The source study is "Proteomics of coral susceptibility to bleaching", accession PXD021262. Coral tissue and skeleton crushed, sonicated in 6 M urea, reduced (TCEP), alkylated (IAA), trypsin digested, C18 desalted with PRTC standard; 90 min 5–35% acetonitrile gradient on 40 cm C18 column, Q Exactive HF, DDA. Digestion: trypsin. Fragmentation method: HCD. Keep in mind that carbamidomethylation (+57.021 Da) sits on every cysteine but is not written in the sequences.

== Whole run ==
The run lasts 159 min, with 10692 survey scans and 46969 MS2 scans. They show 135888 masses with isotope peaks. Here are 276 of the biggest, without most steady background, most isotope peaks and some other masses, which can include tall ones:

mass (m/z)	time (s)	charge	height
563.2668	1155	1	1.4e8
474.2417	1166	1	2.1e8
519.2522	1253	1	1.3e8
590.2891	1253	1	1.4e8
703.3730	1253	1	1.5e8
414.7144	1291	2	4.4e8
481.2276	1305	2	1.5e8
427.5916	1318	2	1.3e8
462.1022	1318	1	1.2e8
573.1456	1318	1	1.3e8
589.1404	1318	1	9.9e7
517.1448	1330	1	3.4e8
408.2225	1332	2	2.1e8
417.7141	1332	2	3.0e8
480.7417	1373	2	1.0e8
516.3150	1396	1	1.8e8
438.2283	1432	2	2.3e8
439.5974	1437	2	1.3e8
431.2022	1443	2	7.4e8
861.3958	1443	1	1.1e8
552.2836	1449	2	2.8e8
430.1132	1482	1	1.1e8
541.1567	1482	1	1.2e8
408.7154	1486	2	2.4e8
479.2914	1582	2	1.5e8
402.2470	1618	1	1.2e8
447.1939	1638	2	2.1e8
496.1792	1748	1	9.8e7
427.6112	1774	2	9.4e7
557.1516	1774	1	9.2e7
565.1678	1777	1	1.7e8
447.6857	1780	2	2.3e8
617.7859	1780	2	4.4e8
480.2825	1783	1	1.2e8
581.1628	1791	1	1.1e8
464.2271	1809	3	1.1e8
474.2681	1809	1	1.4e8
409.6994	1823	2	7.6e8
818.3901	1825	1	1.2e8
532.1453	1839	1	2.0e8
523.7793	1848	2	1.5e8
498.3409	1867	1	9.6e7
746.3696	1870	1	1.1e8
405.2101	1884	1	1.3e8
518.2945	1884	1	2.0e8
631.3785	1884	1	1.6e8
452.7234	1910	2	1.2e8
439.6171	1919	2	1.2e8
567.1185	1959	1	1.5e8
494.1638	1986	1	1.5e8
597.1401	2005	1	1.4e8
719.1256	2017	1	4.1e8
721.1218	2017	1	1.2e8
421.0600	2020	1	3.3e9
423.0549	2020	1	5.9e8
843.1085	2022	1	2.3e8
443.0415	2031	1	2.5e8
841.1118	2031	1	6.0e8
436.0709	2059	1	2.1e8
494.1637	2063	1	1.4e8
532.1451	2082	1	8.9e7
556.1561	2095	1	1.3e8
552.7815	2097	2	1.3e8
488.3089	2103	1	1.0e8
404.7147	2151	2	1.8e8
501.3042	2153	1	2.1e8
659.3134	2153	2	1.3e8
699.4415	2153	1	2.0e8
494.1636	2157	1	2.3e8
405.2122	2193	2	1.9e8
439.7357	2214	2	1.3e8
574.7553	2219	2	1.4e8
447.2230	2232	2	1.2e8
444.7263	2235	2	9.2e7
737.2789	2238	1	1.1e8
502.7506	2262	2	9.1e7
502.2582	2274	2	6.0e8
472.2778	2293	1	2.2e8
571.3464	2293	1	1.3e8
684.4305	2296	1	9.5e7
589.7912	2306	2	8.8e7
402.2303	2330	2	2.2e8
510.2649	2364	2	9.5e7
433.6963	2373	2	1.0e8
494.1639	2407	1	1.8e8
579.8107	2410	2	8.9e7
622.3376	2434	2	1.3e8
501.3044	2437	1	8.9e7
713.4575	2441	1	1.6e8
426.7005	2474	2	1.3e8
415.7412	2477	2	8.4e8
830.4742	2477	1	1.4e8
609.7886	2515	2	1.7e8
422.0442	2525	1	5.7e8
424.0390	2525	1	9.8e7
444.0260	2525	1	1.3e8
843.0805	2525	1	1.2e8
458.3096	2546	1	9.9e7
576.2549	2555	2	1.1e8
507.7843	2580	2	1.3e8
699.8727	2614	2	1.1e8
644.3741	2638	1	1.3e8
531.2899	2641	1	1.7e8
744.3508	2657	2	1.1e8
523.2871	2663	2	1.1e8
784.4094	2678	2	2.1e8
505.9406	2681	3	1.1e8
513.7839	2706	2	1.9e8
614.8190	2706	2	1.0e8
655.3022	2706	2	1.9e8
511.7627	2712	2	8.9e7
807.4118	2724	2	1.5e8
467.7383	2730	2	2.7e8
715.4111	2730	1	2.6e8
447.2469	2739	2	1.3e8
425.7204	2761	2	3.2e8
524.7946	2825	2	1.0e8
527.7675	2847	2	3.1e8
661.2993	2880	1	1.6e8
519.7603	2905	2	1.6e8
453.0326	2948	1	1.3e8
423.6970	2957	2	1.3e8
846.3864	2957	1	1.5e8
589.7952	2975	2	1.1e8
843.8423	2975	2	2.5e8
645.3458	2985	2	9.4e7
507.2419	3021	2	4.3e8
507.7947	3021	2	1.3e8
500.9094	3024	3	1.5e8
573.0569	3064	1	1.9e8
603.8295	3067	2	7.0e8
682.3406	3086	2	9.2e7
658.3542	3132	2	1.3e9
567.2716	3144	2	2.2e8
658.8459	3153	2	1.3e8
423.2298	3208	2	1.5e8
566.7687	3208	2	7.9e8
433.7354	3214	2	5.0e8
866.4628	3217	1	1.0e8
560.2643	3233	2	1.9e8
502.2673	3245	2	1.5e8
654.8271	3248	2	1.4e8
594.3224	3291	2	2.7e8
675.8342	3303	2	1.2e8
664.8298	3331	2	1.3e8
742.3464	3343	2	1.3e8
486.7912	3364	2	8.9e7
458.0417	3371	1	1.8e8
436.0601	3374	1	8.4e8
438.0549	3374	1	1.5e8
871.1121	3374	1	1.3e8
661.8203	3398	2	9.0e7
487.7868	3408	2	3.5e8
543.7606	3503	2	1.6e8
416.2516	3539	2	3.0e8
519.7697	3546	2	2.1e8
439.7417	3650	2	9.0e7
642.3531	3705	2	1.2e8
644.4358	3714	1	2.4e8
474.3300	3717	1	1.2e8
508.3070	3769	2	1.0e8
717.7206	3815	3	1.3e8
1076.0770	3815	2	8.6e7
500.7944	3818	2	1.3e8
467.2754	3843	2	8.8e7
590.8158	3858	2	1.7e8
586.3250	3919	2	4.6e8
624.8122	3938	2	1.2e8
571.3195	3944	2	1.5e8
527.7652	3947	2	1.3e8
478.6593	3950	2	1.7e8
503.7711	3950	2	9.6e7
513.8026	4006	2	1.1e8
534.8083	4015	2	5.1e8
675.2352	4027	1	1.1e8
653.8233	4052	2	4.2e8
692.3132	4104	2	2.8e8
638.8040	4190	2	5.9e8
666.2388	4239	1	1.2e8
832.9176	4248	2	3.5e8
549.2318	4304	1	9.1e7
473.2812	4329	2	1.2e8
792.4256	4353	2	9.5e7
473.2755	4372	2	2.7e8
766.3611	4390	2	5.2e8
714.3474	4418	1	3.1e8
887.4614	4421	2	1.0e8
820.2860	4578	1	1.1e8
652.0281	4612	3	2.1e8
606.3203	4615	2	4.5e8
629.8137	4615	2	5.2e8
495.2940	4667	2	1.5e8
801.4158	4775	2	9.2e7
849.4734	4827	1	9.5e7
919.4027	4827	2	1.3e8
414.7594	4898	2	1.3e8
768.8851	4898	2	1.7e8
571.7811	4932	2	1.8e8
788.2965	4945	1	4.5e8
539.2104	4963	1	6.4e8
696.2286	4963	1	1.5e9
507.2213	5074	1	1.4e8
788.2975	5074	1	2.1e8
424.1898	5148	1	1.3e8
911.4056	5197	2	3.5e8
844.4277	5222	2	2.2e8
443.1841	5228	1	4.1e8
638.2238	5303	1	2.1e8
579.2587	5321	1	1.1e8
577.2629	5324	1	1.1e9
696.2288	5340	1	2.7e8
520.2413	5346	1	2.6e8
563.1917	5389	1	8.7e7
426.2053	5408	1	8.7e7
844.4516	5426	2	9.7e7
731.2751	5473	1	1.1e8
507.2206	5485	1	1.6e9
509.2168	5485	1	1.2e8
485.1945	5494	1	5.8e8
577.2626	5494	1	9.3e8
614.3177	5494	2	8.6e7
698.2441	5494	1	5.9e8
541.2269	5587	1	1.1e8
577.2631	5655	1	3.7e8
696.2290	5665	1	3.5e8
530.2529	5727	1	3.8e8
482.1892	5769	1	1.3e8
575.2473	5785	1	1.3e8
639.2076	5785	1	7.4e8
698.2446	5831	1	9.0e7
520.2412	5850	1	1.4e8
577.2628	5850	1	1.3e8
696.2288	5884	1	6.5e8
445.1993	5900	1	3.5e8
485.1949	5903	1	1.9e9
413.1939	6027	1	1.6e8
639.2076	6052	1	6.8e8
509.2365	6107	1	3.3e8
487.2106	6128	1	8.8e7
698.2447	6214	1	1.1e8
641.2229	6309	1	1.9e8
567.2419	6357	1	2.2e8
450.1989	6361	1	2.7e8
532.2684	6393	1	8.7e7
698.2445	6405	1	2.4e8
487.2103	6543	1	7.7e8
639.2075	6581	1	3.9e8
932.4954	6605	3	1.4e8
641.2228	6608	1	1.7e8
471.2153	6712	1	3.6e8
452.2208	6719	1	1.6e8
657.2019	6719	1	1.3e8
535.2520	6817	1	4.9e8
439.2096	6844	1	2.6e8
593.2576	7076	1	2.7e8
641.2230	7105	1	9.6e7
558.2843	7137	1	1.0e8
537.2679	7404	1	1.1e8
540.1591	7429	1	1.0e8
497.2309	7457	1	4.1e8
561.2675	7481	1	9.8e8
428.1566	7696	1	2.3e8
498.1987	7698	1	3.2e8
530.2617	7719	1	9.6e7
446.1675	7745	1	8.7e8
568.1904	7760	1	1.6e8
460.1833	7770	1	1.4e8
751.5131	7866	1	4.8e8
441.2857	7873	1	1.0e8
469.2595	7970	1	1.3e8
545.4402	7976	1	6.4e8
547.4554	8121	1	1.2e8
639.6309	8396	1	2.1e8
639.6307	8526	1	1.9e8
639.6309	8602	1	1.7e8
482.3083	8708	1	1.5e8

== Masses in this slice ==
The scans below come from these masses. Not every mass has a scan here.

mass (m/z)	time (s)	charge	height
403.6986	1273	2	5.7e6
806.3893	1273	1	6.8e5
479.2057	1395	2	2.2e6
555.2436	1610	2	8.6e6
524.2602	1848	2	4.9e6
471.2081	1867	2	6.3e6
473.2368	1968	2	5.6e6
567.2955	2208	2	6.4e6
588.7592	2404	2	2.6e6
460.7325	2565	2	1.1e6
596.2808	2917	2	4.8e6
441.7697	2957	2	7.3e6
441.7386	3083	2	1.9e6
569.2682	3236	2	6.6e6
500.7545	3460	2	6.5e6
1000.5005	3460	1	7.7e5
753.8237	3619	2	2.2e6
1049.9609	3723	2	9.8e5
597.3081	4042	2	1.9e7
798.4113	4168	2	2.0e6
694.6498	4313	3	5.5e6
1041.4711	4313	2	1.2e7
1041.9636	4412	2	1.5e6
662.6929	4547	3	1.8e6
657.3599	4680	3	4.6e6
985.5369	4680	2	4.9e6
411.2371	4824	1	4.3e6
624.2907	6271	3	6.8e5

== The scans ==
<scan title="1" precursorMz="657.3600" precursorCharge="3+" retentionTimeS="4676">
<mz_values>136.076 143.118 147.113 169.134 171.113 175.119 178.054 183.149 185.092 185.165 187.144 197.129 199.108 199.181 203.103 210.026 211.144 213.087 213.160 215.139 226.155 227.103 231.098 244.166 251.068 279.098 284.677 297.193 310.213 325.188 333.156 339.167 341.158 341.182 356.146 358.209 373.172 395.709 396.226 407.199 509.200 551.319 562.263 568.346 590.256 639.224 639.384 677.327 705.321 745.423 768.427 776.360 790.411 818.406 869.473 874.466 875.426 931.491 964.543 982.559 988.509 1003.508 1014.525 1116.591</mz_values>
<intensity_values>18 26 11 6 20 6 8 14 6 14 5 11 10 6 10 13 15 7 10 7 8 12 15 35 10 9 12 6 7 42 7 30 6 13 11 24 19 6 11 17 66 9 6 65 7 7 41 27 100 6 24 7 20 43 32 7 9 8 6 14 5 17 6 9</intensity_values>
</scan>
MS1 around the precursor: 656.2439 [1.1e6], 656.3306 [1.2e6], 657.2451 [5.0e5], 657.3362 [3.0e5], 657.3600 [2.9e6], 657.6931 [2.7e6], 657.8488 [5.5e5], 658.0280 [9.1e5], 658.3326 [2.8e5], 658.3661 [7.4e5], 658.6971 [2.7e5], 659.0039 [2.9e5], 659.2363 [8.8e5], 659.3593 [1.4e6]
Call: VSPEEHPVLLTEAPLNPK
P(correct): 0.99
Ions assigned: y1+ (147.113), y2-H2O+ (226.155), y2+ (244.166), y5++ (284.677), internal-PVL (310.213), internal-PLN (325.188), y3-NH3+ (341.182), internal-PEE (356.146), y3+ (358.209), internal-APLN (396.226), y5-NH3+ (551.319), y5+ (568.346), internal-PEEHP (590.256), y6+ (639.384), y7+ (768.427), b7+ (776.360), y8+ (869.473), b8+ (875.426), y9-H2O+ (964.543), y9+ (982.559), b9+ (988.509)

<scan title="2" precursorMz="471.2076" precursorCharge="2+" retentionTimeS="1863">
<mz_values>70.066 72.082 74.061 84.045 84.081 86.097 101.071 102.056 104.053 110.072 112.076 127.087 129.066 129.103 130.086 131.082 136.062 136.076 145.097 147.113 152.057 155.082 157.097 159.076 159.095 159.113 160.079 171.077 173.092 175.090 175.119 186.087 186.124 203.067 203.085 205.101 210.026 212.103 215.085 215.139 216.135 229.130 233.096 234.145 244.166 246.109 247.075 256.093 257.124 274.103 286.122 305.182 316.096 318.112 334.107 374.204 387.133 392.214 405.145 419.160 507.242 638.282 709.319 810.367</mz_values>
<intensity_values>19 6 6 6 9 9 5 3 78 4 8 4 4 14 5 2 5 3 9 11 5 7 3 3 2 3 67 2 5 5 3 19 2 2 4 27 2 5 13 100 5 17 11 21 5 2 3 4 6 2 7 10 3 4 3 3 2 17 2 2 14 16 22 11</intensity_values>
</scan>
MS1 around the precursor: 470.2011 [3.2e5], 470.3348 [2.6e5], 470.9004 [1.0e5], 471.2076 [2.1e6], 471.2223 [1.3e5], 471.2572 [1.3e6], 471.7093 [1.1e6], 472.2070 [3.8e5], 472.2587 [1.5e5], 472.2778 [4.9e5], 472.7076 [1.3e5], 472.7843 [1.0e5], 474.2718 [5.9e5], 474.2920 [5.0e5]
Call: MTAMDSASK
P(correct): 0.99
Ions assigned: Imm-T (74.061), Imm-K-NH3 (84.081), Imm-M (104.053), y1-H2O+ (129.103), y1-NH3+ (130.086), y1+ (147.113), a2+ (205.101), b2-H2O+ (215.085), y2-H2O+ (216.135), b2+ (233.096), y2+ (234.145), internal-SAS (246.109), internal-DSA-H2O (256.093), internal-DSA (274.103), b3-H2O+ (286.122), y3+ (305.182), internal-MDS-H2O (316.096), internal-AMD (318.112), internal-MDS (334.107), y4-H2O+ (374.204), y4+ (392.214), internal-AMDS (405.145), internal-TAMD (419.160), y5+ (507.242), y6+ (638.282), y7+ (709.319), y8+ (810.367)

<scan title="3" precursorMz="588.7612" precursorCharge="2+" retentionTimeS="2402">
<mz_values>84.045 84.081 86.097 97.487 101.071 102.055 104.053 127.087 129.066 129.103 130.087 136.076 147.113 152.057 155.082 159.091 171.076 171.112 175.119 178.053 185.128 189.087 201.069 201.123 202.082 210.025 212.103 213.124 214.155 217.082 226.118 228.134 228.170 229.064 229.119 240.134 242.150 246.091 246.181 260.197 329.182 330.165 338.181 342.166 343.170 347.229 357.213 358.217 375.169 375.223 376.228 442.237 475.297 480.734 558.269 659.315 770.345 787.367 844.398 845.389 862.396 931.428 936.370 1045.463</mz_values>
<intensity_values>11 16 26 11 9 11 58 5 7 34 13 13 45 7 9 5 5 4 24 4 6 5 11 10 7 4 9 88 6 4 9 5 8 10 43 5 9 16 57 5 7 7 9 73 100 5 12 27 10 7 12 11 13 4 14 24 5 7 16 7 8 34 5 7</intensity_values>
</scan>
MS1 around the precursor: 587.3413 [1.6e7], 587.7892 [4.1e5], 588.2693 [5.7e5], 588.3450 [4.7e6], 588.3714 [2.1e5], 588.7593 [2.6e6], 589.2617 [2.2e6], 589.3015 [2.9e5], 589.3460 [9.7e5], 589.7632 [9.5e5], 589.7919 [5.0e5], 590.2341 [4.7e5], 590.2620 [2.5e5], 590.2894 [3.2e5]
Call: MNSGQTGYYR
P(correct): 0.99
Ions assigned: Imm-Q-NH3 (84.045), Imm-Q (101.071), Imm-M (104.053), Imm-Y (136.076), y1+ (175.119), b2-NH3+ (229.064), b2+ (246.091), y5++ (330.165), y2+ (338.181), y4+ (558.269), y5+ (659.315), y6-NH3+ (770.345), y6+ (787.367), y7+ (844.398), y8+ (931.428), y9+ (1045.463)

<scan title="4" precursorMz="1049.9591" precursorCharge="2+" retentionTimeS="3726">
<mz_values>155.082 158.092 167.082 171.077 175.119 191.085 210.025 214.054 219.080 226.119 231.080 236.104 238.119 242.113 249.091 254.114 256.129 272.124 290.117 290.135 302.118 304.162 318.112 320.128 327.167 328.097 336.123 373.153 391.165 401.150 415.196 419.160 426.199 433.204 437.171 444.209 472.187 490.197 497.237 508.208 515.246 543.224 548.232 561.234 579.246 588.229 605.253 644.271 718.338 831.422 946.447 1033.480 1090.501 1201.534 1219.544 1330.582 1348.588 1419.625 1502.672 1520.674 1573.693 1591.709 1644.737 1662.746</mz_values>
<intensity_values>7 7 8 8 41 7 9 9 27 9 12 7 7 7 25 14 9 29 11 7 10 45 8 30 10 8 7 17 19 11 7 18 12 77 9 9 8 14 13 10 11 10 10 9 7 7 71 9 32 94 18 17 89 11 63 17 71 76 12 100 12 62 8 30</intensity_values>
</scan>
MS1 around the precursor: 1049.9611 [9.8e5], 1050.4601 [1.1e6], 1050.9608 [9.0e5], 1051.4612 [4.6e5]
Call: TSTM[Oxidation]AATAQ[Deamidated]EGSDLLGDEER
P(correct): 0.99
Ions assigned: y1-NH3+ (158.092), b2-H2O+ (171.077), y1+ (175.119), internal-M[Oxidation]A-CO (191.085), internal-M[Oxidation]A (219.080), internal-TM[Oxidation]-H2O (231.080), internal-TM[Oxidation] (249.091), b3-H2O+ (272.124), internal-M[Oxidation]AA (290.117), b3+ (290.135), internal-TM[Oxidation]A-H2O (302.118), y2+ (304.162), internal-STM[Oxidation]-H2O (318.112), internal-TM[Oxidation]A (320.128), internal-STM[Oxidation] (336.123), internal-TM[Oxidation]AA (391.165), y3-H2O+ (415.196), b4-H2O+ (419.160), y3+ (433.204), b4+ (437.171), b5-CH4SO+ (444.209), b5-H2O+ (490.197), b5+ (508.208), b6-CH4SO+ (515.246), y4+ (548.232), b6-H2O+ (561.234), b6+ (579.246), y5-NH3+ (588.229), y5+ (605.253), y6+ (718.338), y7+ (831.422), y8+ (946.447), y9+ (1033.480), y10+ (1090.501), y11-H2O+ (1201.534), y11+ (1219.544), y12-H2O+ (1330.582), y12+ (1348.588), y13+ (1419.625), y14-H2O+ (1502.672), y14+ (1520.674), y15-H2O+ (1573.693), y15+ (1591.709), y16-H2O+ (1644.737), y16+ (1662.746)

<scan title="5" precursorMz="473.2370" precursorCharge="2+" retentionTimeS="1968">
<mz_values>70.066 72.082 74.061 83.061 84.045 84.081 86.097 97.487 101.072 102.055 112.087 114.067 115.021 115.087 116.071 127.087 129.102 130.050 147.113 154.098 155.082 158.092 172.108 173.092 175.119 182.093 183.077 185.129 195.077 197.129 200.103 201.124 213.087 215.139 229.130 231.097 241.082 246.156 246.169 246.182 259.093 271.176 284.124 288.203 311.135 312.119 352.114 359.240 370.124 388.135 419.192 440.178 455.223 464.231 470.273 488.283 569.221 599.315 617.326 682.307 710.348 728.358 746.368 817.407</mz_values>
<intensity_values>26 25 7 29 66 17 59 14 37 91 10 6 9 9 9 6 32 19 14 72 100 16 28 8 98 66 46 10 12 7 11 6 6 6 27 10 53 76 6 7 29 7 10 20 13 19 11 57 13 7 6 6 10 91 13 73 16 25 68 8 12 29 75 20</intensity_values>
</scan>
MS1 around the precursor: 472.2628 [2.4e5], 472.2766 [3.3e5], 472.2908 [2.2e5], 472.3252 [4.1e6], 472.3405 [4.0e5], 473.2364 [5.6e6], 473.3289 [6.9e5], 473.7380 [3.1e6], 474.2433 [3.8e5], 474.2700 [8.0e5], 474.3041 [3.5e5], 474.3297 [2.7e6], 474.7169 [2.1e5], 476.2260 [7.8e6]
Call: QAEEEALR
P(correct): 0.80
Also possible: QAEEEIAR (0.10)
The fragments do not clearly separate these candidates.
Ions assigned for the leading candidate: Imm-E-H2O (84.045), Imm-L/I (86.097), a1+ (101.072), Imm-E (102.055), Imm-R-NH3 (112.087), y1-NH3+ (158.092), a2+ (172.108), y1+ (175.119), b2-H2O+ (182.093), b2-NH3+ (183.077), internal-AL (185.129), b2+ (200.103), internal-EE-CO (231.097), internal-EE-H2O (241.082), internal-EE (259.093), y2-NH3+ (271.176), y2+ (288.203), b3-H2O+ (311.135), b3-NH3+ (312.119), y3+ (359.240), internal-EEE-H2O (370.124), internal-EEE (388.135), b4-H2O+ (440.178), p-H2O++ (464.231), y4-H2O+ (470.273), y4+ (488.283), b5-H2O+ (569.221), y5-H2O+ (599.315), y5+ (617.326), y6-H2O+ (728.358), y6+ (746.368), y7+ (817.407)

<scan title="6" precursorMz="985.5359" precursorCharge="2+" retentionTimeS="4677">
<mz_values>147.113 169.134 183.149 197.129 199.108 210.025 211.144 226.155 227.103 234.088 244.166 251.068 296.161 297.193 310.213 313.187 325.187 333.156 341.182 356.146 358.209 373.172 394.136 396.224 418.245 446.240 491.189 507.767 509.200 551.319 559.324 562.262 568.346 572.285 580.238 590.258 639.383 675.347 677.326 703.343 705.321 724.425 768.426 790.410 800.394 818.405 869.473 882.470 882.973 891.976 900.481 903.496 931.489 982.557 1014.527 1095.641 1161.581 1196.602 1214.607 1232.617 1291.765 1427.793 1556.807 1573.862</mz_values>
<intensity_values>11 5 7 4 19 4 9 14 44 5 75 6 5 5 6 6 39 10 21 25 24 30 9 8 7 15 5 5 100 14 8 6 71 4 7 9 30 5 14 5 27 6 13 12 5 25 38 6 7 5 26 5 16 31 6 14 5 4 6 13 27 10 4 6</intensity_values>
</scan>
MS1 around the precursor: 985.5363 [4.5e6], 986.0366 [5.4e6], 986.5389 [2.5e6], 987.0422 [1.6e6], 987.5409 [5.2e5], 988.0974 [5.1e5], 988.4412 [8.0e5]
Same neutral mass as scan 1, in a different charge state and at about the same time. Shared peaks include scan 1's y1+, y2+, y3+, y5+, y6+, y7+, y8+ and y9+.
Call: VSPEEHPVLLTEAPLNPK
P(correct): 0.99
Ions assigned: y1+ (147.113), y2-H2O+ (226.155), y2+ (244.166), internal-PVL (310.213), internal-PLN (325.187), y3-NH3+ (341.182), internal-PEE (356.146), y3+ (358.209), internal-APLN (396.224), y5-NH3+ (551.319), y5+ (568.346), internal-PEEHP (590.258), y6+ (639.383), y7+ (768.426), y8+ (869.473), y9+ (982.557), y10+ (1095.641), y12+ (1291.765)

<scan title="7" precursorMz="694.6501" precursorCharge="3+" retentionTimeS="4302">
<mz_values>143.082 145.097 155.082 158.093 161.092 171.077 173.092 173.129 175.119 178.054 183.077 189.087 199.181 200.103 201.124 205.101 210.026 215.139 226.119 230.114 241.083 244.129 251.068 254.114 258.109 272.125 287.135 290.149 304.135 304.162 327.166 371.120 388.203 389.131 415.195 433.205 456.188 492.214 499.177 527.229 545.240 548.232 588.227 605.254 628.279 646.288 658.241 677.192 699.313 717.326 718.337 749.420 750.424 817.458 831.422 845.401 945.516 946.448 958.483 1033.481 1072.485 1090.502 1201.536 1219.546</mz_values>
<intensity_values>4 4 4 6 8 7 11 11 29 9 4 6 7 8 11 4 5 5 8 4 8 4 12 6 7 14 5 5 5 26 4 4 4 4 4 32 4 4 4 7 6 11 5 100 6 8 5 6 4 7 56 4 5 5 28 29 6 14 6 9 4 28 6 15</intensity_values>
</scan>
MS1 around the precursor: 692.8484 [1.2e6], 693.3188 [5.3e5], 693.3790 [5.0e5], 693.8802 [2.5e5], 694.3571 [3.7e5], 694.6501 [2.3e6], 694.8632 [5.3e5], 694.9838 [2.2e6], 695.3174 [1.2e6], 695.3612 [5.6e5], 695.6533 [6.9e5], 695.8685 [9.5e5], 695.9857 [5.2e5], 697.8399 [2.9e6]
Against scan 4, this peptide measures about 16.98 Da lighter. Shared peaks include that scan's y4+, y5+, y6+, y7+, y8+, y9+, y10+ and y11+.
Call: TSTMAATAQEGSDLLGDEER
P(correct): 0.99
Ions assigned: internal-AA (143.082), internal-AT-CO (145.097), internal-AT-H2O (155.082), y1-NH3+ (158.093), a2+ (161.092), b2-H2O+ (171.077), internal-AT (173.092), y1+ (175.119), b2+ (189.087), internal-AQ (200.103), internal-AAT-H2O (226.119), internal-QE-CO (230.114), internal-AAT (244.129), internal-QE (258.109), b3-H2O+ (272.125), y2-NH3+ (287.135), internal-TMA (304.135), y2+ (304.162), internal-EGSD (389.131), y3-H2O+ (415.195), y3+ (433.205), b5+ (492.214), b6-H2O+ (545.240), y4+ (548.232), y5-NH3+ (588.227), y5+ (605.254), b7-H2O+ (646.288), b8-H2O+ (717.326), y6+ (718.337), y7+ (831.422), y8+ (946.448), y9+ (1033.481), y10-H2O+ (1072.485), y10+ (1090.502), y11-H2O+ (1201.536), y11+ (1219.546)

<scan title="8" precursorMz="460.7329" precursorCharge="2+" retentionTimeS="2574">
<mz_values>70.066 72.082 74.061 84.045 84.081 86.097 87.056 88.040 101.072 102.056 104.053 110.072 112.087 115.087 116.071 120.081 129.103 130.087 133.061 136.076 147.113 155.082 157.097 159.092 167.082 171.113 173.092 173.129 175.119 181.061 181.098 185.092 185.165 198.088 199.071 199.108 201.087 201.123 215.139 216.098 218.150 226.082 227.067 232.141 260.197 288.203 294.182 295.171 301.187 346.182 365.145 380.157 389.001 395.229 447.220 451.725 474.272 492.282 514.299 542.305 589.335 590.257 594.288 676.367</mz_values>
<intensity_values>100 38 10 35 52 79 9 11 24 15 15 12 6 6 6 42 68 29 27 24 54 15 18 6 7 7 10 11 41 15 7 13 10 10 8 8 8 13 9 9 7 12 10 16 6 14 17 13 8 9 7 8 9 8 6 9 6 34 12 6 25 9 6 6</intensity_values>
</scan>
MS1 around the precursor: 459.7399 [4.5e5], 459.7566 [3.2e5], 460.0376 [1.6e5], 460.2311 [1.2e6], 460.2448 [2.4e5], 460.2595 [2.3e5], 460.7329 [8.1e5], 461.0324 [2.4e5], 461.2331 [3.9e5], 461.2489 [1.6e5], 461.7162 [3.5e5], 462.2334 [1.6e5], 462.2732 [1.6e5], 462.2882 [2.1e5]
Call: QDSPPTFK as its M+1 isotope
P(correct): 0.99
Ions assigned: Imm-P (70.066), Imm-T (74.061), Imm-Q-NH3 (84.045), Imm-K-NH3 (84.081), Imm-D (88.040), a1+ (101.072), Imm-F (120.081), y1-H2O+ (129.103), y1-NH3+ (130.087), y1+ (147.113), a2+ (216.098), b2-H2O+ (226.082), b2-NH3+ (227.067), y2+ (294.182), y5++ (295.171), y3+ (395.229), y4-H2O+ (474.272), y4+ (492.282), y5+ (589.335), y6+ (676.367)

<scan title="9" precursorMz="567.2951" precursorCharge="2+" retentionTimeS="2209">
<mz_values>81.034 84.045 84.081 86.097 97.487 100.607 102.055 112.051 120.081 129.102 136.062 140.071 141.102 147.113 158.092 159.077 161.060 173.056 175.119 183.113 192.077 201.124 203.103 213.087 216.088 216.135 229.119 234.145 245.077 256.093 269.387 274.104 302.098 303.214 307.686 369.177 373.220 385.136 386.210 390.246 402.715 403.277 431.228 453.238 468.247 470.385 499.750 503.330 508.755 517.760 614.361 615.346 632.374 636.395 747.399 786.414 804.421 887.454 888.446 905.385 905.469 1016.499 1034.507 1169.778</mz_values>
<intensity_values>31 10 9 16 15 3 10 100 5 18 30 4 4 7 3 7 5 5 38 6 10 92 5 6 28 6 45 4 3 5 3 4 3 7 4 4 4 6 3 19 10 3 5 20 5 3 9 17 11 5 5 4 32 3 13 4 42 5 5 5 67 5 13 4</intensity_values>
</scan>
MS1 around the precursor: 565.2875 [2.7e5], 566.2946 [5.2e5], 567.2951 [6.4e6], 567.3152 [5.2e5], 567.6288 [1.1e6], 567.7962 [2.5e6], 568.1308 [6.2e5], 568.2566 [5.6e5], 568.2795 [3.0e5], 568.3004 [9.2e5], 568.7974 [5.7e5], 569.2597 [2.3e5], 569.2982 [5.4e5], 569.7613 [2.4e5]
Call: VETGDELSKR
P(correct): 0.99
Ions assigned: Imm-E-H2O (84.045), Imm-K-NH3 (84.081), Imm-L/I (86.097), Imm-E (102.055), y1-NH3+ (158.092), internal-TG (159.077), internal-GD (173.056), y1+ (175.119), a2+ (201.124), internal-SK (216.135), b2+ (229.119), internal-DE (245.077), internal-TGD-H2O (256.093), internal-TGD (274.104), internal-GDE (302.098), y2+ (303.214), y5-H2O++ (307.686), b4-H2O+ (369.177), y3-NH3+ (373.220), y3+ (390.246), y7++ (402.715), y8++ (453.238), y4+ (503.330), y9-H2O++ (508.755), y9++ (517.760), y5-H2O+ (614.361), y5-NH3+ (615.346), y5+ (632.374), y6+ (747.399), y7-H2O+ (786.414), y7+ (804.421), y8-H2O+ (887.454), y8-NH3+ (888.446), y8+ (905.469), y9-H2O+ (1016.499), y9+ (1034.507)

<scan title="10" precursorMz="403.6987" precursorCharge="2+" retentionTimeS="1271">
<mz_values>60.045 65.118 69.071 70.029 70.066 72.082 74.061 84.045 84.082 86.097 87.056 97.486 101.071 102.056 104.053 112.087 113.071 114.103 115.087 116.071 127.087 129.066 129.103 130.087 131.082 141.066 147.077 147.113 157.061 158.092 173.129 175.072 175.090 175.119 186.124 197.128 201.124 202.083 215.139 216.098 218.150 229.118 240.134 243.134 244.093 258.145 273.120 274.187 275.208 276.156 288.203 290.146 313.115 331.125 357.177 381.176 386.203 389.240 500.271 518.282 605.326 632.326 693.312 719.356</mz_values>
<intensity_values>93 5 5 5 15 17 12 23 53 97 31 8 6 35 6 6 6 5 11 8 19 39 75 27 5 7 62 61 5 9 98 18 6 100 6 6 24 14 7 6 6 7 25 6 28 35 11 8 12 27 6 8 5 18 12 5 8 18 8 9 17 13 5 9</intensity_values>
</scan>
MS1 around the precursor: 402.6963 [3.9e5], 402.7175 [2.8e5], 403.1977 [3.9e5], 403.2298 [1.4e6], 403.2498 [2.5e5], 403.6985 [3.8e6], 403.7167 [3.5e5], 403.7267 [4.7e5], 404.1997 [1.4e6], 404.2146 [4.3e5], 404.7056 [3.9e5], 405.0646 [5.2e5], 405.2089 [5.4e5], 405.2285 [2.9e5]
Call: SSNELEK
P(correct): 0.95
Ions assigned: a1+ (60.045), Imm-E-H2O (84.045), Imm-K-NH3 (84.082), Imm-L/I (86.097), Imm-N (87.056), Imm-E (102.056), y1-H2O+ (129.103), y1-NH3+ (130.087), a2+ (147.077), y1+ (147.113), b2-H2O+ (157.061), b2+ (175.072), y2-H2O+ (258.145), y2+ (276.156), internal-SNE-H2O (313.115), internal-SNE (331.125), internal-NEL (357.177), y3+ (389.240), y4-H2O+ (500.271), y4+ (518.282), y5+ (632.326), y6+ (719.356)

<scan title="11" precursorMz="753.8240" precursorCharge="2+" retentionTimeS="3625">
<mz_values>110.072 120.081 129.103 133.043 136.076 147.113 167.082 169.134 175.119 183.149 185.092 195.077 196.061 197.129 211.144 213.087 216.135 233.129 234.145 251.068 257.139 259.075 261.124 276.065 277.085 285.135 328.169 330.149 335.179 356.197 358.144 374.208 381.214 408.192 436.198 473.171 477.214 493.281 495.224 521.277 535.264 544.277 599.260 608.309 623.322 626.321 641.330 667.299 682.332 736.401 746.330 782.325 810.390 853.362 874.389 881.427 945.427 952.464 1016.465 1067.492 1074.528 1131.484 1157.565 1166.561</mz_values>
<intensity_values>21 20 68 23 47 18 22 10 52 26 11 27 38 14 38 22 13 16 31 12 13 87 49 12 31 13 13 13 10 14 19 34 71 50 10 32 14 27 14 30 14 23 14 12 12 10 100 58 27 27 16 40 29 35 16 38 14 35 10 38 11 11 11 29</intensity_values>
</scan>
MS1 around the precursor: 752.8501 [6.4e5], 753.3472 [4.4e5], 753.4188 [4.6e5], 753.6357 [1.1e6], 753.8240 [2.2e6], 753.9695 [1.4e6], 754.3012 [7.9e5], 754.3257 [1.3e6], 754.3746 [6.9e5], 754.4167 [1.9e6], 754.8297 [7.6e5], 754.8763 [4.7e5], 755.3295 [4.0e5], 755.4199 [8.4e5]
Call: EM[Oxidation]VDAAQFYM[Oxidation]NR
P(correct): 0.99
Ions assigned: Imm-F (120.081), Imm-Y (136.076), y1+ (175.119), b2-CH4SO+ (213.087), b2-H2O+ (259.075), b2+ (277.085), b3-H2O+ (358.144), y3+ (436.198), b4-H2O+ (473.171), y4-CH4SO+ (535.264), y4+ (599.260), y5-CH4SO+ (682.332), y5+ (746.330), y6-CH4SO+ (810.390), y6+ (874.389), y7-CH4SO+ (881.427), y7+ (945.427), y8-CH4SO+ (952.464), y8+ (1016.465), y9-CH4SO+ (1067.492), y9+ (1131.484), y10-CH4SO+ (1166.561)

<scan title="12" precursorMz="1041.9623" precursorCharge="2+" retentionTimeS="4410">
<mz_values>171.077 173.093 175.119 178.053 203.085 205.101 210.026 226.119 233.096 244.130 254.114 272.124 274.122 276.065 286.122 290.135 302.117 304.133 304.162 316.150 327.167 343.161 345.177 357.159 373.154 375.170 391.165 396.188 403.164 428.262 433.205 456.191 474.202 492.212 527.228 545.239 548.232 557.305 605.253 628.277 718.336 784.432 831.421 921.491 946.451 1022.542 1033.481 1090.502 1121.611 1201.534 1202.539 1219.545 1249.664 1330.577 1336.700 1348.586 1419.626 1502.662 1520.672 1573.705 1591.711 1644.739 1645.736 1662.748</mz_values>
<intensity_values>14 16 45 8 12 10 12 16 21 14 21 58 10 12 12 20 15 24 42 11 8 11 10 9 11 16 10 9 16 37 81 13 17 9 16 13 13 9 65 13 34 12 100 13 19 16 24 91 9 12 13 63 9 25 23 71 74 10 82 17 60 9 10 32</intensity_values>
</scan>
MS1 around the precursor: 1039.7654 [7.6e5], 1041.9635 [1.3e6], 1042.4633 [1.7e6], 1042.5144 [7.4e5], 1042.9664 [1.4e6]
Compared with scan 7, the neutral mass is about 0.98 Da heavier. Shared peaks include scan 7's y4+, y5+, y6+, y7+, y8+, y9+, y10+ and y11+.
Call: TSTMAATAQ[Deamidated]EGSDLLGDEER
P(correct): 0.99
Ions assigned: b2-H2O+ (171.077), internal-AT (173.093), y1+ (175.119), internal-MA (203.085), internal-TM-CO (205.101), internal-AAT-H2O (226.119), internal-TM (233.096), internal-AAT (244.130), b3-H2O+ (272.124), internal-MAA (274.122), internal-TMA-H2O (286.122), b3+ (290.135), internal-TMA (304.133), y2+ (304.162), internal-SDL (316.150), internal-TMAA (375.170), internal-STMA (391.165), b4-H2O+ (403.164), y3+ (433.205), b5-H2O+ (474.202), b5+ (492.212), b6-H2O+ (545.239), y4+ (548.232), y5+ (605.253), y6+ (718.336), y7+ (831.421), y8+ (946.451), y9+ (1033.481), y10+ (1090.502), y11-H2O+ (1201.534), y11-H2O+ iso1 (1202.539), y11+ (1219.545), y12-H2O+ (1330.577), y12+ (1348.586), y13+ (1419.626), y14-H2O+ (1502.662), y14+ (1520.672), y15-H2O+ (1573.705), y15+ (1591.711), y16-H2O+ (1644.739), y16-H2O+ iso1 (1645.736), y16+ (1662.748)

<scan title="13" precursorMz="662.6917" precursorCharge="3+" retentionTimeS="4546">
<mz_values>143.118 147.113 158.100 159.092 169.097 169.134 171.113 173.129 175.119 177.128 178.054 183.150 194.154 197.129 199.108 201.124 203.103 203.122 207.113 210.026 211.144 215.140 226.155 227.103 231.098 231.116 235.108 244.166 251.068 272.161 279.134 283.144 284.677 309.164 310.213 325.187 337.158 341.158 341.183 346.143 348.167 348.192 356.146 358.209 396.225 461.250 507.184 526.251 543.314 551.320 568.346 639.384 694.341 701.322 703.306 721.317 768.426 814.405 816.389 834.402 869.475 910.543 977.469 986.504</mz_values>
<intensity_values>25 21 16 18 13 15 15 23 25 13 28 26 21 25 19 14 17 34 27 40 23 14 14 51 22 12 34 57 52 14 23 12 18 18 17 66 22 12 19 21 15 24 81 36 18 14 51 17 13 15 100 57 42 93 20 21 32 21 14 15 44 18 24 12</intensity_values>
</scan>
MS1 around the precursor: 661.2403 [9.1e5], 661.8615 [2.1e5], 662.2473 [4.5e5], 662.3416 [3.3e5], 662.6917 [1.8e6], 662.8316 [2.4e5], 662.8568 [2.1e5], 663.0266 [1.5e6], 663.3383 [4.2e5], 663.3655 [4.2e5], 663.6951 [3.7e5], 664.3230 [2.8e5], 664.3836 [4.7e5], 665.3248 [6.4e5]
Call: VSPEEH[Oxidation]PVLLTEAPLNPK
P(correct): 0.15
Also possible: VSP[Oxidation]EEHPVLLTEAPLNPK (0.10); VSPEEHP[Oxidation]VLLTEAPLNPK (0.10)
Positional isomers that this scan does not fully resolve.
Ions assigned for the leading candidate: y1+ (147.113), b2-H2O+ (169.097), y2-H2O+ (226.155), y2+ (244.166), y5++ (284.677), internal-PVL (310.213), internal-PLN (325.187), y3-NH3+ (341.183), internal-PEE (356.146), y3+ (358.209), internal-APLN (396.225), y5-NH3+ (551.320), y5+ (568.346), y6+ (639.384), y7+ (768.426), y8+ (869.475), b9-H2O+ (986.504)

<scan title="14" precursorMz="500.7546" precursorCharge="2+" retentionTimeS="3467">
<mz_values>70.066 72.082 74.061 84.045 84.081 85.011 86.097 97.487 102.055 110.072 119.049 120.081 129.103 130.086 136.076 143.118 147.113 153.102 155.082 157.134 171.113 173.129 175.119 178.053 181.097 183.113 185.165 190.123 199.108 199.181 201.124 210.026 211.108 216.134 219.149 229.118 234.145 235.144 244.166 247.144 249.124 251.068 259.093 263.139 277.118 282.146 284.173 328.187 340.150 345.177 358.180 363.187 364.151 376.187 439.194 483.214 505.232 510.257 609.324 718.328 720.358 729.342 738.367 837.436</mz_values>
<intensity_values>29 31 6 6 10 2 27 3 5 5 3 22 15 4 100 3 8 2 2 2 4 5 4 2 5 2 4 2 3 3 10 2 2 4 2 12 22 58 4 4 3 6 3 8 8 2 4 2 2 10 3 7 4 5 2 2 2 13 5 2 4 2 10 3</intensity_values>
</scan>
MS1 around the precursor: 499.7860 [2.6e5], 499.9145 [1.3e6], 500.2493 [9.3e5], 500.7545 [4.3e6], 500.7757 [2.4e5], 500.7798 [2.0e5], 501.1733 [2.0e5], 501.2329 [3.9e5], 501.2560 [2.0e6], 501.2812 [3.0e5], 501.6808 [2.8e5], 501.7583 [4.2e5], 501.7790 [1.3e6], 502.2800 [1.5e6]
Call: YVEVFESK
P(correct): 0.99
Ions assigned: Imm-V (72.082), Imm-E-H2O (84.045), Imm-K-NH3 (84.081), Imm-E (102.055), Imm-F (120.081), y1-H2O+ (129.103), y1-NH3+ (130.086), Imm-Y (136.076), y1+ (147.113), internal-VE-CO (201.124), internal-VE-H2O (211.108), y2-H2O+ (216.134), internal-VF-CO (219.149), internal-VE (229.118), y2+ (234.145), a2+ (235.144), internal-VF (247.144), internal-FE-CO (249.124), b2+ (263.139), internal-FE (277.118), internal-VEV (328.187), y3-H2O+ (345.177), y3+ (363.187), internal-FES (364.151), internal-EVF (376.187), internal-EVFE (505.232), y4+ (510.257), y5+ (609.324), y6-H2O+ (720.358), y6+ (738.367), y7+ (837.436)

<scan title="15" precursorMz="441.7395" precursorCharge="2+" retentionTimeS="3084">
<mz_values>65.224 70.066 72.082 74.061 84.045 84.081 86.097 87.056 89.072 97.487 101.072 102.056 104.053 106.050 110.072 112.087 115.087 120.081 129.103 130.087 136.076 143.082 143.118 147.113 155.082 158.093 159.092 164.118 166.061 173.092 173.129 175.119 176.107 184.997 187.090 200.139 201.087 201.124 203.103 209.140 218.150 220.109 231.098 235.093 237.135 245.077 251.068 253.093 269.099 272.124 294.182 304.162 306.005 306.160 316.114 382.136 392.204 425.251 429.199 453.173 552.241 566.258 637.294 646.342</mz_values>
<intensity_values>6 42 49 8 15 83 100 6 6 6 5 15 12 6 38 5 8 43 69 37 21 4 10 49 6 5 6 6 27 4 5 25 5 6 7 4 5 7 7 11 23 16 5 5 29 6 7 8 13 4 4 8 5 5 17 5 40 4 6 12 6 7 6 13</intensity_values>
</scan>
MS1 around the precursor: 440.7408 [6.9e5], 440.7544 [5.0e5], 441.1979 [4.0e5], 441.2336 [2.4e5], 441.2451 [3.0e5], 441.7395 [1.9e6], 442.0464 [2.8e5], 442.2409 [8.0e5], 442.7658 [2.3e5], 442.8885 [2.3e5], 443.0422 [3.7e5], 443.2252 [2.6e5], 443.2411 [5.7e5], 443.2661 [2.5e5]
Call: VHDEALAK
P(correct): 0.98
Ions assigned: Imm-V (72.082), Imm-E-H2O (84.045), Imm-K-NH3 (84.081), Imm-L/I (86.097), Imm-E (102.056), Imm-H (110.072), y1-H2O+ (129.103), y1-NH3+ (130.087), y1+ (147.113), y2-H2O+ (200.139), y2-NH3+ (201.124), a2+ (209.140), y2+ (218.150), b2+ (237.135), internal-DEA (316.114), internal-HDE (382.136), y7++ (392.204), internal-DEAL (429.199), internal-HDEA (453.173), b5+ (552.241), y6+ (646.342)

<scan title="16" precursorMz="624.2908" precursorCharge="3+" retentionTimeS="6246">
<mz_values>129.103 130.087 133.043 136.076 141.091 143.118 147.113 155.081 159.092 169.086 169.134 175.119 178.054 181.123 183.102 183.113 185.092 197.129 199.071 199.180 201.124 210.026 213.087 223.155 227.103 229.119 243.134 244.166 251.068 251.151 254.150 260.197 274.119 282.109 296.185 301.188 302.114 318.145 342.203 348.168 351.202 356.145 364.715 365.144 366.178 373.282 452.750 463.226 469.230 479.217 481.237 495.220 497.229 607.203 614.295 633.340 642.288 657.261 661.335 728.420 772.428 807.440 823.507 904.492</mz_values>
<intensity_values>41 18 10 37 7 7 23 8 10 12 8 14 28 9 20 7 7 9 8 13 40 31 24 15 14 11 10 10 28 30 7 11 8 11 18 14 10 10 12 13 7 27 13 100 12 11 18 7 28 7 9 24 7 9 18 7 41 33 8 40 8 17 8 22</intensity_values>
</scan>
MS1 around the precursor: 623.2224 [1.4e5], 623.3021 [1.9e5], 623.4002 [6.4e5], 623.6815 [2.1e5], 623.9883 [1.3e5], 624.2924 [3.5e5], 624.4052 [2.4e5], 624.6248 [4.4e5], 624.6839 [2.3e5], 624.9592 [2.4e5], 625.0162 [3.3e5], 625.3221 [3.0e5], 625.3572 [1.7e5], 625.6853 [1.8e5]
Call: HLDEFPDCEPEELIK
P(correct): 0.99
Ions assigned: y1-H2O+ (129.103), y1-NH3+ (130.087), Imm-C(cam) (133.043), y1+ (147.113), a2+ (223.155), b2+ (251.151), y2+ (260.197), b3-H2O+ (348.168), internal-EPE (356.145), y6++ (364.715), b3+ (366.178), y3+ (373.282), internal-PEEL (469.230), b4+ (495.220), a5+ (614.295), b5+ (642.288), y6+ (728.420)

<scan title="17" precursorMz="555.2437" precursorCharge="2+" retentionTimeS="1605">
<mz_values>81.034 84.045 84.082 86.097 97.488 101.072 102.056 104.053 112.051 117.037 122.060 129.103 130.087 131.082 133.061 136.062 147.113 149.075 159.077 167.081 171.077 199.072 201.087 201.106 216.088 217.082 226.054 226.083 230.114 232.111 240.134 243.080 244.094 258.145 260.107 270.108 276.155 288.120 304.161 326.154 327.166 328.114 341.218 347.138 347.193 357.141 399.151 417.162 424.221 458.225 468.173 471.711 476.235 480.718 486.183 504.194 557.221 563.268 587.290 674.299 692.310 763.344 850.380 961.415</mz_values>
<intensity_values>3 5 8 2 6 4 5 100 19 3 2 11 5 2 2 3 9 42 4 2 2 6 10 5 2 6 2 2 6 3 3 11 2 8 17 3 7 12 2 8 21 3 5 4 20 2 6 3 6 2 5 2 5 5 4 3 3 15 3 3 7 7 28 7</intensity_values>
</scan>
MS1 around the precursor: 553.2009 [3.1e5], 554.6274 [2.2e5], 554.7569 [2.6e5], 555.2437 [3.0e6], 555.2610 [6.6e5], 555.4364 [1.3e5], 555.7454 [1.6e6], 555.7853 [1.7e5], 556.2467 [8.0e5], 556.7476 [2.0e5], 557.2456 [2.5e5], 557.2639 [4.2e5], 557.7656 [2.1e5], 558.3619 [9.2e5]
Call: MQSAESEAEK
P(correct): 0.99
Ions assigned: Imm-E-H2O (84.045), Imm-K-NH3 (84.082), Imm-Q (101.072), Imm-E (102.056), Imm-M (104.053), y1-H2O+ (129.103), y1-NH3+ (130.087), internal-SA-CO (131.082), y1+ (147.113), internal-SA (159.077), internal-ES-H2O (199.072), internal-AE (201.087), internal-ES (217.082), a2+ (232.111), b2-NH3+ (243.080), y2-H2O+ (258.145), b2+ (260.107), internal-SAE-H2O (270.108), y2+ (276.155), internal-SAE (288.120), b3+ (347.138), y3+ (347.193), internal-AESE (417.162), y4-H2O+ (458.225), y4+ (476.235), y9-H2O++ (480.718), y5+ (563.268), y6-H2O+ (674.299), y6+ (692.310), y7+ (763.344), y8+ (850.380), y9-NH3+ (961.415)

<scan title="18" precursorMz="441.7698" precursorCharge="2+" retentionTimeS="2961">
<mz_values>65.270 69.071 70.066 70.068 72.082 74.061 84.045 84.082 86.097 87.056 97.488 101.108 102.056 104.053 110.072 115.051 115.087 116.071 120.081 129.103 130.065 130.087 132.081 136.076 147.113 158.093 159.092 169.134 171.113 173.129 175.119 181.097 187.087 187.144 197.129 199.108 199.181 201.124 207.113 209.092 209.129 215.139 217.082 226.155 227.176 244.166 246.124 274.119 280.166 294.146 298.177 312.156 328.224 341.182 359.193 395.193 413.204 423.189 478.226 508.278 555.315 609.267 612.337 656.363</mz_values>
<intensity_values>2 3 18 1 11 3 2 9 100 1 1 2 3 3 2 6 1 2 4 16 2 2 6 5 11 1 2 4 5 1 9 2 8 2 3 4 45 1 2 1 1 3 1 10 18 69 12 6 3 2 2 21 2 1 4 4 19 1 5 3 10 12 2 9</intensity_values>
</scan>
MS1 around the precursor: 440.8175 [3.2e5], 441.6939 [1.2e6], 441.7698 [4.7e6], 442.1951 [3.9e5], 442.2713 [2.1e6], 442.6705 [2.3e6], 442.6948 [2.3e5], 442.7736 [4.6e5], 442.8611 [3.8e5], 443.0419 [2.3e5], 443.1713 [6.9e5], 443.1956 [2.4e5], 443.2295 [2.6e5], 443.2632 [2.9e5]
Call: IITPVDPK
P(correct): 0.95
Ions assigned: Imm-P (70.066), Imm-V (72.082), Imm-T (74.061), Imm-K-NH3 (84.082), Imm-L/I (86.097), Imm-K (101.108), y1-H2O+ (129.103), y1-NH3+ (130.087), y1+ (147.113), internal-PV-CO (169.134), internal-TP-CO (171.113), internal-TP-H2O (181.097), internal-IT-CO (187.144), internal-PV (197.129), internal-TP (199.108), a2+ (199.181), internal-IT (215.139), y2-H2O+ (226.155), b2+ (227.176), y2+ (244.166), internal-TPV-H2O (280.166), internal-TPV (298.177), internal-PVD (312.156), b3+ (328.224), y3-H2O+ (341.182), y3+ (359.193), internal-TPVD (413.204), y5+ (555.315), y6+ (656.363)

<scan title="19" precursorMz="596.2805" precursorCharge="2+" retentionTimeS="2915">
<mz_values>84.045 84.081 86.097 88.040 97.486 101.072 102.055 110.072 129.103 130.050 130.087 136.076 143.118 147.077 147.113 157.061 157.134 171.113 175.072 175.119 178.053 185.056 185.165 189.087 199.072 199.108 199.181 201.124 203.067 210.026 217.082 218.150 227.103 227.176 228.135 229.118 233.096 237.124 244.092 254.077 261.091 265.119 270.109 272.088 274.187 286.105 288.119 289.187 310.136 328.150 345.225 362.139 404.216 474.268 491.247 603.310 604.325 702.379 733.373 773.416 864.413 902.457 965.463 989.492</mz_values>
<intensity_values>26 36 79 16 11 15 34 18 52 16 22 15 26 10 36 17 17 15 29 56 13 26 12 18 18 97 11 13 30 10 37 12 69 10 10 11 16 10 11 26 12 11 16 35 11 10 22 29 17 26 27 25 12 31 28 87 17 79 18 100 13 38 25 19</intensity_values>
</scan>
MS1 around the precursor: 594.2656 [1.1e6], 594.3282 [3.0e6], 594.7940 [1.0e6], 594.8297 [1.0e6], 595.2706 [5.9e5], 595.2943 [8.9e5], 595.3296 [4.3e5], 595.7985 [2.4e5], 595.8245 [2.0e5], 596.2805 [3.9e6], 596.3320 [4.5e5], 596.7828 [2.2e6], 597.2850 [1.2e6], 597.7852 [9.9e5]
Call: PETMEISDAAK
P(correct): 0.90
Ions assigned: Imm-E-H2O (84.045), Imm-K-NH3 (84.081), Imm-L/I (86.097), Imm-D (88.040), Imm-E (102.055), y1-H2O+ (129.103), y1-NH3+ (130.087), y1+ (147.113), a2+ (199.108), y2-NH3+ (201.124), y2+ (218.150), b2+ (227.103), y5-H2O++ (237.124), y3+ (289.187), b3-H2O+ (310.136), b3+ (328.150), internal-ETM (362.139), y4+ (404.216), y5+ (491.247), y6+ (604.325), y7+ (733.373), y8+ (864.413), y9+ (965.463)

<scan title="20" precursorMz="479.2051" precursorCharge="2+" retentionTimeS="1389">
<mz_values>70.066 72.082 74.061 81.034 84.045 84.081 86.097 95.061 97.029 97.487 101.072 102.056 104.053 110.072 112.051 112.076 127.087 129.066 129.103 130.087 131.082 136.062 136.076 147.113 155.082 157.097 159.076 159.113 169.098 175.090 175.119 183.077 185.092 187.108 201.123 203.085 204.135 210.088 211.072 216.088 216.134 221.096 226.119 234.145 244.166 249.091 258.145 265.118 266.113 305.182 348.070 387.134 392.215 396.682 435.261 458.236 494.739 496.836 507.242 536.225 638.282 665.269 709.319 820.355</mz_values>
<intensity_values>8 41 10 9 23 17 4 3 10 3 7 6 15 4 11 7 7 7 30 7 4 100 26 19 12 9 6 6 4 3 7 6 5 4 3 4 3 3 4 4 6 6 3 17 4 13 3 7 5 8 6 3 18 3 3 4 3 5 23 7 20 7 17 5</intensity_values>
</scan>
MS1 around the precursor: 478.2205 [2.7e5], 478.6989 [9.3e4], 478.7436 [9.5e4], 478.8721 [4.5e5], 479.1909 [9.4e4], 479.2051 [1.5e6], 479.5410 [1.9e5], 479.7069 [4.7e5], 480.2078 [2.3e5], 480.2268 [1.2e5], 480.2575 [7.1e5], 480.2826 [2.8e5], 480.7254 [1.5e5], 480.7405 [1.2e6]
Relative to scan 2, the neutral mass is about 16.00 Da heavier. Shared peaks include scan 2's y1+, y2+, y3+, y4+, y5+, y6+ and y7+. Moved by the same mass: scan 2's b2+ to 249.091.
Call: M[Oxidation]TAMDSASK
P(correct): 0.99
Ions assigned: Imm-T (74.061), Imm-K-NH3 (84.081), Imm-M (104.053), y1-H2O+ (129.103), y1-NH3+ (130.087), y1+ (147.113), b2-CH4SO+ (185.092), y2-H2O+ (216.134), a2+ (221.096), y2+ (234.145), b2+ (249.091), y3+ (305.182), y4+ (392.215), y8-H2O++ (396.682), y5+ (507.242), y6+ (638.282), y7+ (709.319)

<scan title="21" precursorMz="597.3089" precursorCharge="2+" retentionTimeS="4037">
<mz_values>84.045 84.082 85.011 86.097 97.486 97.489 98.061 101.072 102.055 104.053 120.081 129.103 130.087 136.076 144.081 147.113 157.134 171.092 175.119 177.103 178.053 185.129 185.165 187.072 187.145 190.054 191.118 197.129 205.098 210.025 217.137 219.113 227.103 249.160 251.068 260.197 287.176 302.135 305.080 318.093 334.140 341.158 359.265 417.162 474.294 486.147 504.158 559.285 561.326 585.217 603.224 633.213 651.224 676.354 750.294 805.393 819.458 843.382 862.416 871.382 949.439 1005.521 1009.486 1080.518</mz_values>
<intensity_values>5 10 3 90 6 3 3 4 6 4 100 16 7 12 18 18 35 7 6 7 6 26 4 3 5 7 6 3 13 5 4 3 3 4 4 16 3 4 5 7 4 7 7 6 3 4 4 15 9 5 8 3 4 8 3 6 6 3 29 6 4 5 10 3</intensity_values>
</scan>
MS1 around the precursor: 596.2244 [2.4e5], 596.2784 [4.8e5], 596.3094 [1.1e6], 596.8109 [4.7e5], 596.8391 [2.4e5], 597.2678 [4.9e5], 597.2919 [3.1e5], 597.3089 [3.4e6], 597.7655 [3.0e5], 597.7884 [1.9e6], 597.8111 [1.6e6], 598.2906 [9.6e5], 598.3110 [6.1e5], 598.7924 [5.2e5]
Call: LAFGEDSDVIK
P(correct): 0.99
Ions assigned: Imm-E-H2O (84.045), Imm-K-NH3 (84.082), Imm-L/I (86.097), Imm-E (102.055), Imm-F (120.081), y1-H2O+ (129.103), y1-NH3+ (130.087), y1+ (147.113), a2+ (157.134), internal-FG-CO (177.103), b2+ (185.129), internal-GE (187.072), internal-AF-CO (191.118), internal-FG (205.098), internal-AF (219.113), y2+ (260.197), internal-SDV (302.135), internal-DSD (318.093), internal-FGE (334.140), y3+ (359.265), internal-DSDV (417.162), y4+ (474.294), y5+ (561.326), y6+ (676.354), y7+ (805.393), y8+ (862.416), y9+ (1009.486), y10+ (1080.518)

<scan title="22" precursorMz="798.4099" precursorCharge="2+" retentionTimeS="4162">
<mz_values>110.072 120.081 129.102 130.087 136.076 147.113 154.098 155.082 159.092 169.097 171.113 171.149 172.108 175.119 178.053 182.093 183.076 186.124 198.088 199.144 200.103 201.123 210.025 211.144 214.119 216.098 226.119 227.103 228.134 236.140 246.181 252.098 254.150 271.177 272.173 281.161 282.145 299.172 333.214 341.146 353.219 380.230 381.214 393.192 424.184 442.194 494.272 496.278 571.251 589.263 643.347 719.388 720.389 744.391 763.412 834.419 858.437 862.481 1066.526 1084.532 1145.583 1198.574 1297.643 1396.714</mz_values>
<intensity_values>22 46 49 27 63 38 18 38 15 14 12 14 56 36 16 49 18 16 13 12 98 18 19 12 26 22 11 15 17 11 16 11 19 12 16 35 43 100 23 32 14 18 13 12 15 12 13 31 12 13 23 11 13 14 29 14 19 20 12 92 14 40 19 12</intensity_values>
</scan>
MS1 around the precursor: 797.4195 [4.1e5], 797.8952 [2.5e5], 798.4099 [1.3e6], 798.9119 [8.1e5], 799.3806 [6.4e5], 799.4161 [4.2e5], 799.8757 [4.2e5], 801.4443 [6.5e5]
Call: QAVVNPENTFYSVK
P(correct): 0.99
Ions assigned: Imm-F (120.081), y1-H2O+ (129.102), y1-NH3+ (130.087), Imm-Y (136.076), y1+ (147.113), internal-AV (171.113), internal-VV-CO (171.149), a2+ (172.108), b2-H2O+ (182.093), b2-NH3+ (183.076), internal-VN-CO (186.124), internal-NT-H2O (198.088), internal-VV (199.144), b2+ (200.103), internal-VN (214.119), internal-NT (216.098), internal-PE (227.103), y2+ (246.181), a3+ (271.177), b3-H2O+ (281.161), b3-NH3+ (282.145), b3+ (299.172), y3+ (333.214), internal-NPE (341.146), b4-H2O+ (380.230), b4-NH3+ (381.214), internal-PENT (442.194), b5-H2O+ (494.272), y4+ (496.278), internal-PENTF (589.263), y5+ (643.347), y6+ (744.391), b8-H2O+ (834.419), y7+ (858.437), y9-H2O+ (1066.526), y9+ (1084.532), y10+ (1198.574), y11+ (1297.643), y12+ (1396.714)

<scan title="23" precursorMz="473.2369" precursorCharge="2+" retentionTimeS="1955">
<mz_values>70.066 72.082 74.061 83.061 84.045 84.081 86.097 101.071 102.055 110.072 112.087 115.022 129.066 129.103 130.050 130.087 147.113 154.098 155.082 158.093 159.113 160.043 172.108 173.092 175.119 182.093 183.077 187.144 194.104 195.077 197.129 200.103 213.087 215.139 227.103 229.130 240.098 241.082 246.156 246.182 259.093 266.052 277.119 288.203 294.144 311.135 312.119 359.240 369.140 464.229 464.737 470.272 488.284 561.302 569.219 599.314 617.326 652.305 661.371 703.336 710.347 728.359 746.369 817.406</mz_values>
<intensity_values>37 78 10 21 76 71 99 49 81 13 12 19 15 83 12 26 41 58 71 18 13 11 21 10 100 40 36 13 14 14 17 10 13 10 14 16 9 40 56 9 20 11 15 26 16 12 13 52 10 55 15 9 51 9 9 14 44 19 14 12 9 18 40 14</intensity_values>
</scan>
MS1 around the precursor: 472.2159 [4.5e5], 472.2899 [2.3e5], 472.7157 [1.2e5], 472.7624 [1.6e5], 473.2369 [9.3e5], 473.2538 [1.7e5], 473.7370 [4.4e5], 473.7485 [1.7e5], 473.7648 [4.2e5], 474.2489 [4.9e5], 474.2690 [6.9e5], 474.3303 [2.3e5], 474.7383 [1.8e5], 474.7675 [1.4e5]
Call: QAEEEALR
P(correct): 0.75
Also possible: QAEEEIAR (0.10)
The fragments do not clearly separate these candidates.
Ions assigned for the leading candidate: Imm-E-H2O (84.045), Imm-L/I (86.097), a1+ (101.071), Imm-E (102.055), Imm-R-NH3 (112.087), y1-NH3+ (158.093), a2+ (172.108), y1+ (175.119), b2-H2O+ (182.093), b2-NH3+ (183.077), b2+ (200.103), y2+ (288.203), b3-H2O+ (311.135), b3-NH3+ (312.119), y3+ (359.240), p-H2O++ (464.229), y4-H2O+ (470.272), y4+ (488.284), b5-H2O+ (569.219), y5-H2O+ (599.314), y5+ (617.326), y6-H2O+ (728.359), y6+ (746.369), y7+ (817.406)

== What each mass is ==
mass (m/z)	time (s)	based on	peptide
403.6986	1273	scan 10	SSNELEK
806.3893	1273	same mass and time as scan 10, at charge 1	SSNELEK
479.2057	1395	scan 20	M[Oxidation]TAMDSASK
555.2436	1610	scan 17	MQSAESEAEK
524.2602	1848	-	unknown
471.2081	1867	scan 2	MTAMDSASK
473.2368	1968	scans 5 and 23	QAEEEALR (uncertain)
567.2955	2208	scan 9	VETGDELSKR
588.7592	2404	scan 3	MNSGQTGYYR
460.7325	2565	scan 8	QDSPPTFK as its M+1 isotope
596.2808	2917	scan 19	PETMEISDAAK
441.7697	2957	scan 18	IITPVDPK
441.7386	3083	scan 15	VHDEALAK
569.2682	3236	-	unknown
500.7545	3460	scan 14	YVEVFESK
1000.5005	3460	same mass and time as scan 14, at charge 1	YVEVFESK
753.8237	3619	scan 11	EM[Oxidation]VDAAQFYM[Oxidation]NR
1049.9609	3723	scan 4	TSTM[Oxidation]AATAQ[Deamidated]EGSDLLGDEER
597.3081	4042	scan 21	LAFGEDSDVIK
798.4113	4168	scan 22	QAVVNPENTFYSVK
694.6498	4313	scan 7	TSTMAATAQEGSDLLGDEER
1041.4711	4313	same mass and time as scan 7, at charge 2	TSTMAATAQEGSDLLGDEER
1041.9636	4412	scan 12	TSTMAATAQ[Deamidated]EGSDLLGDEER
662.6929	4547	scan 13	VSPEEH[Oxidation]PVLLTEAPLNPK (only a guess)
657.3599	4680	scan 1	VSPEEHPVLLTEAPLNPK
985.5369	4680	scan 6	VSPEEHPVLLTEAPLNPK
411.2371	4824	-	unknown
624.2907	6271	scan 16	HLDEFPDCEPEELIK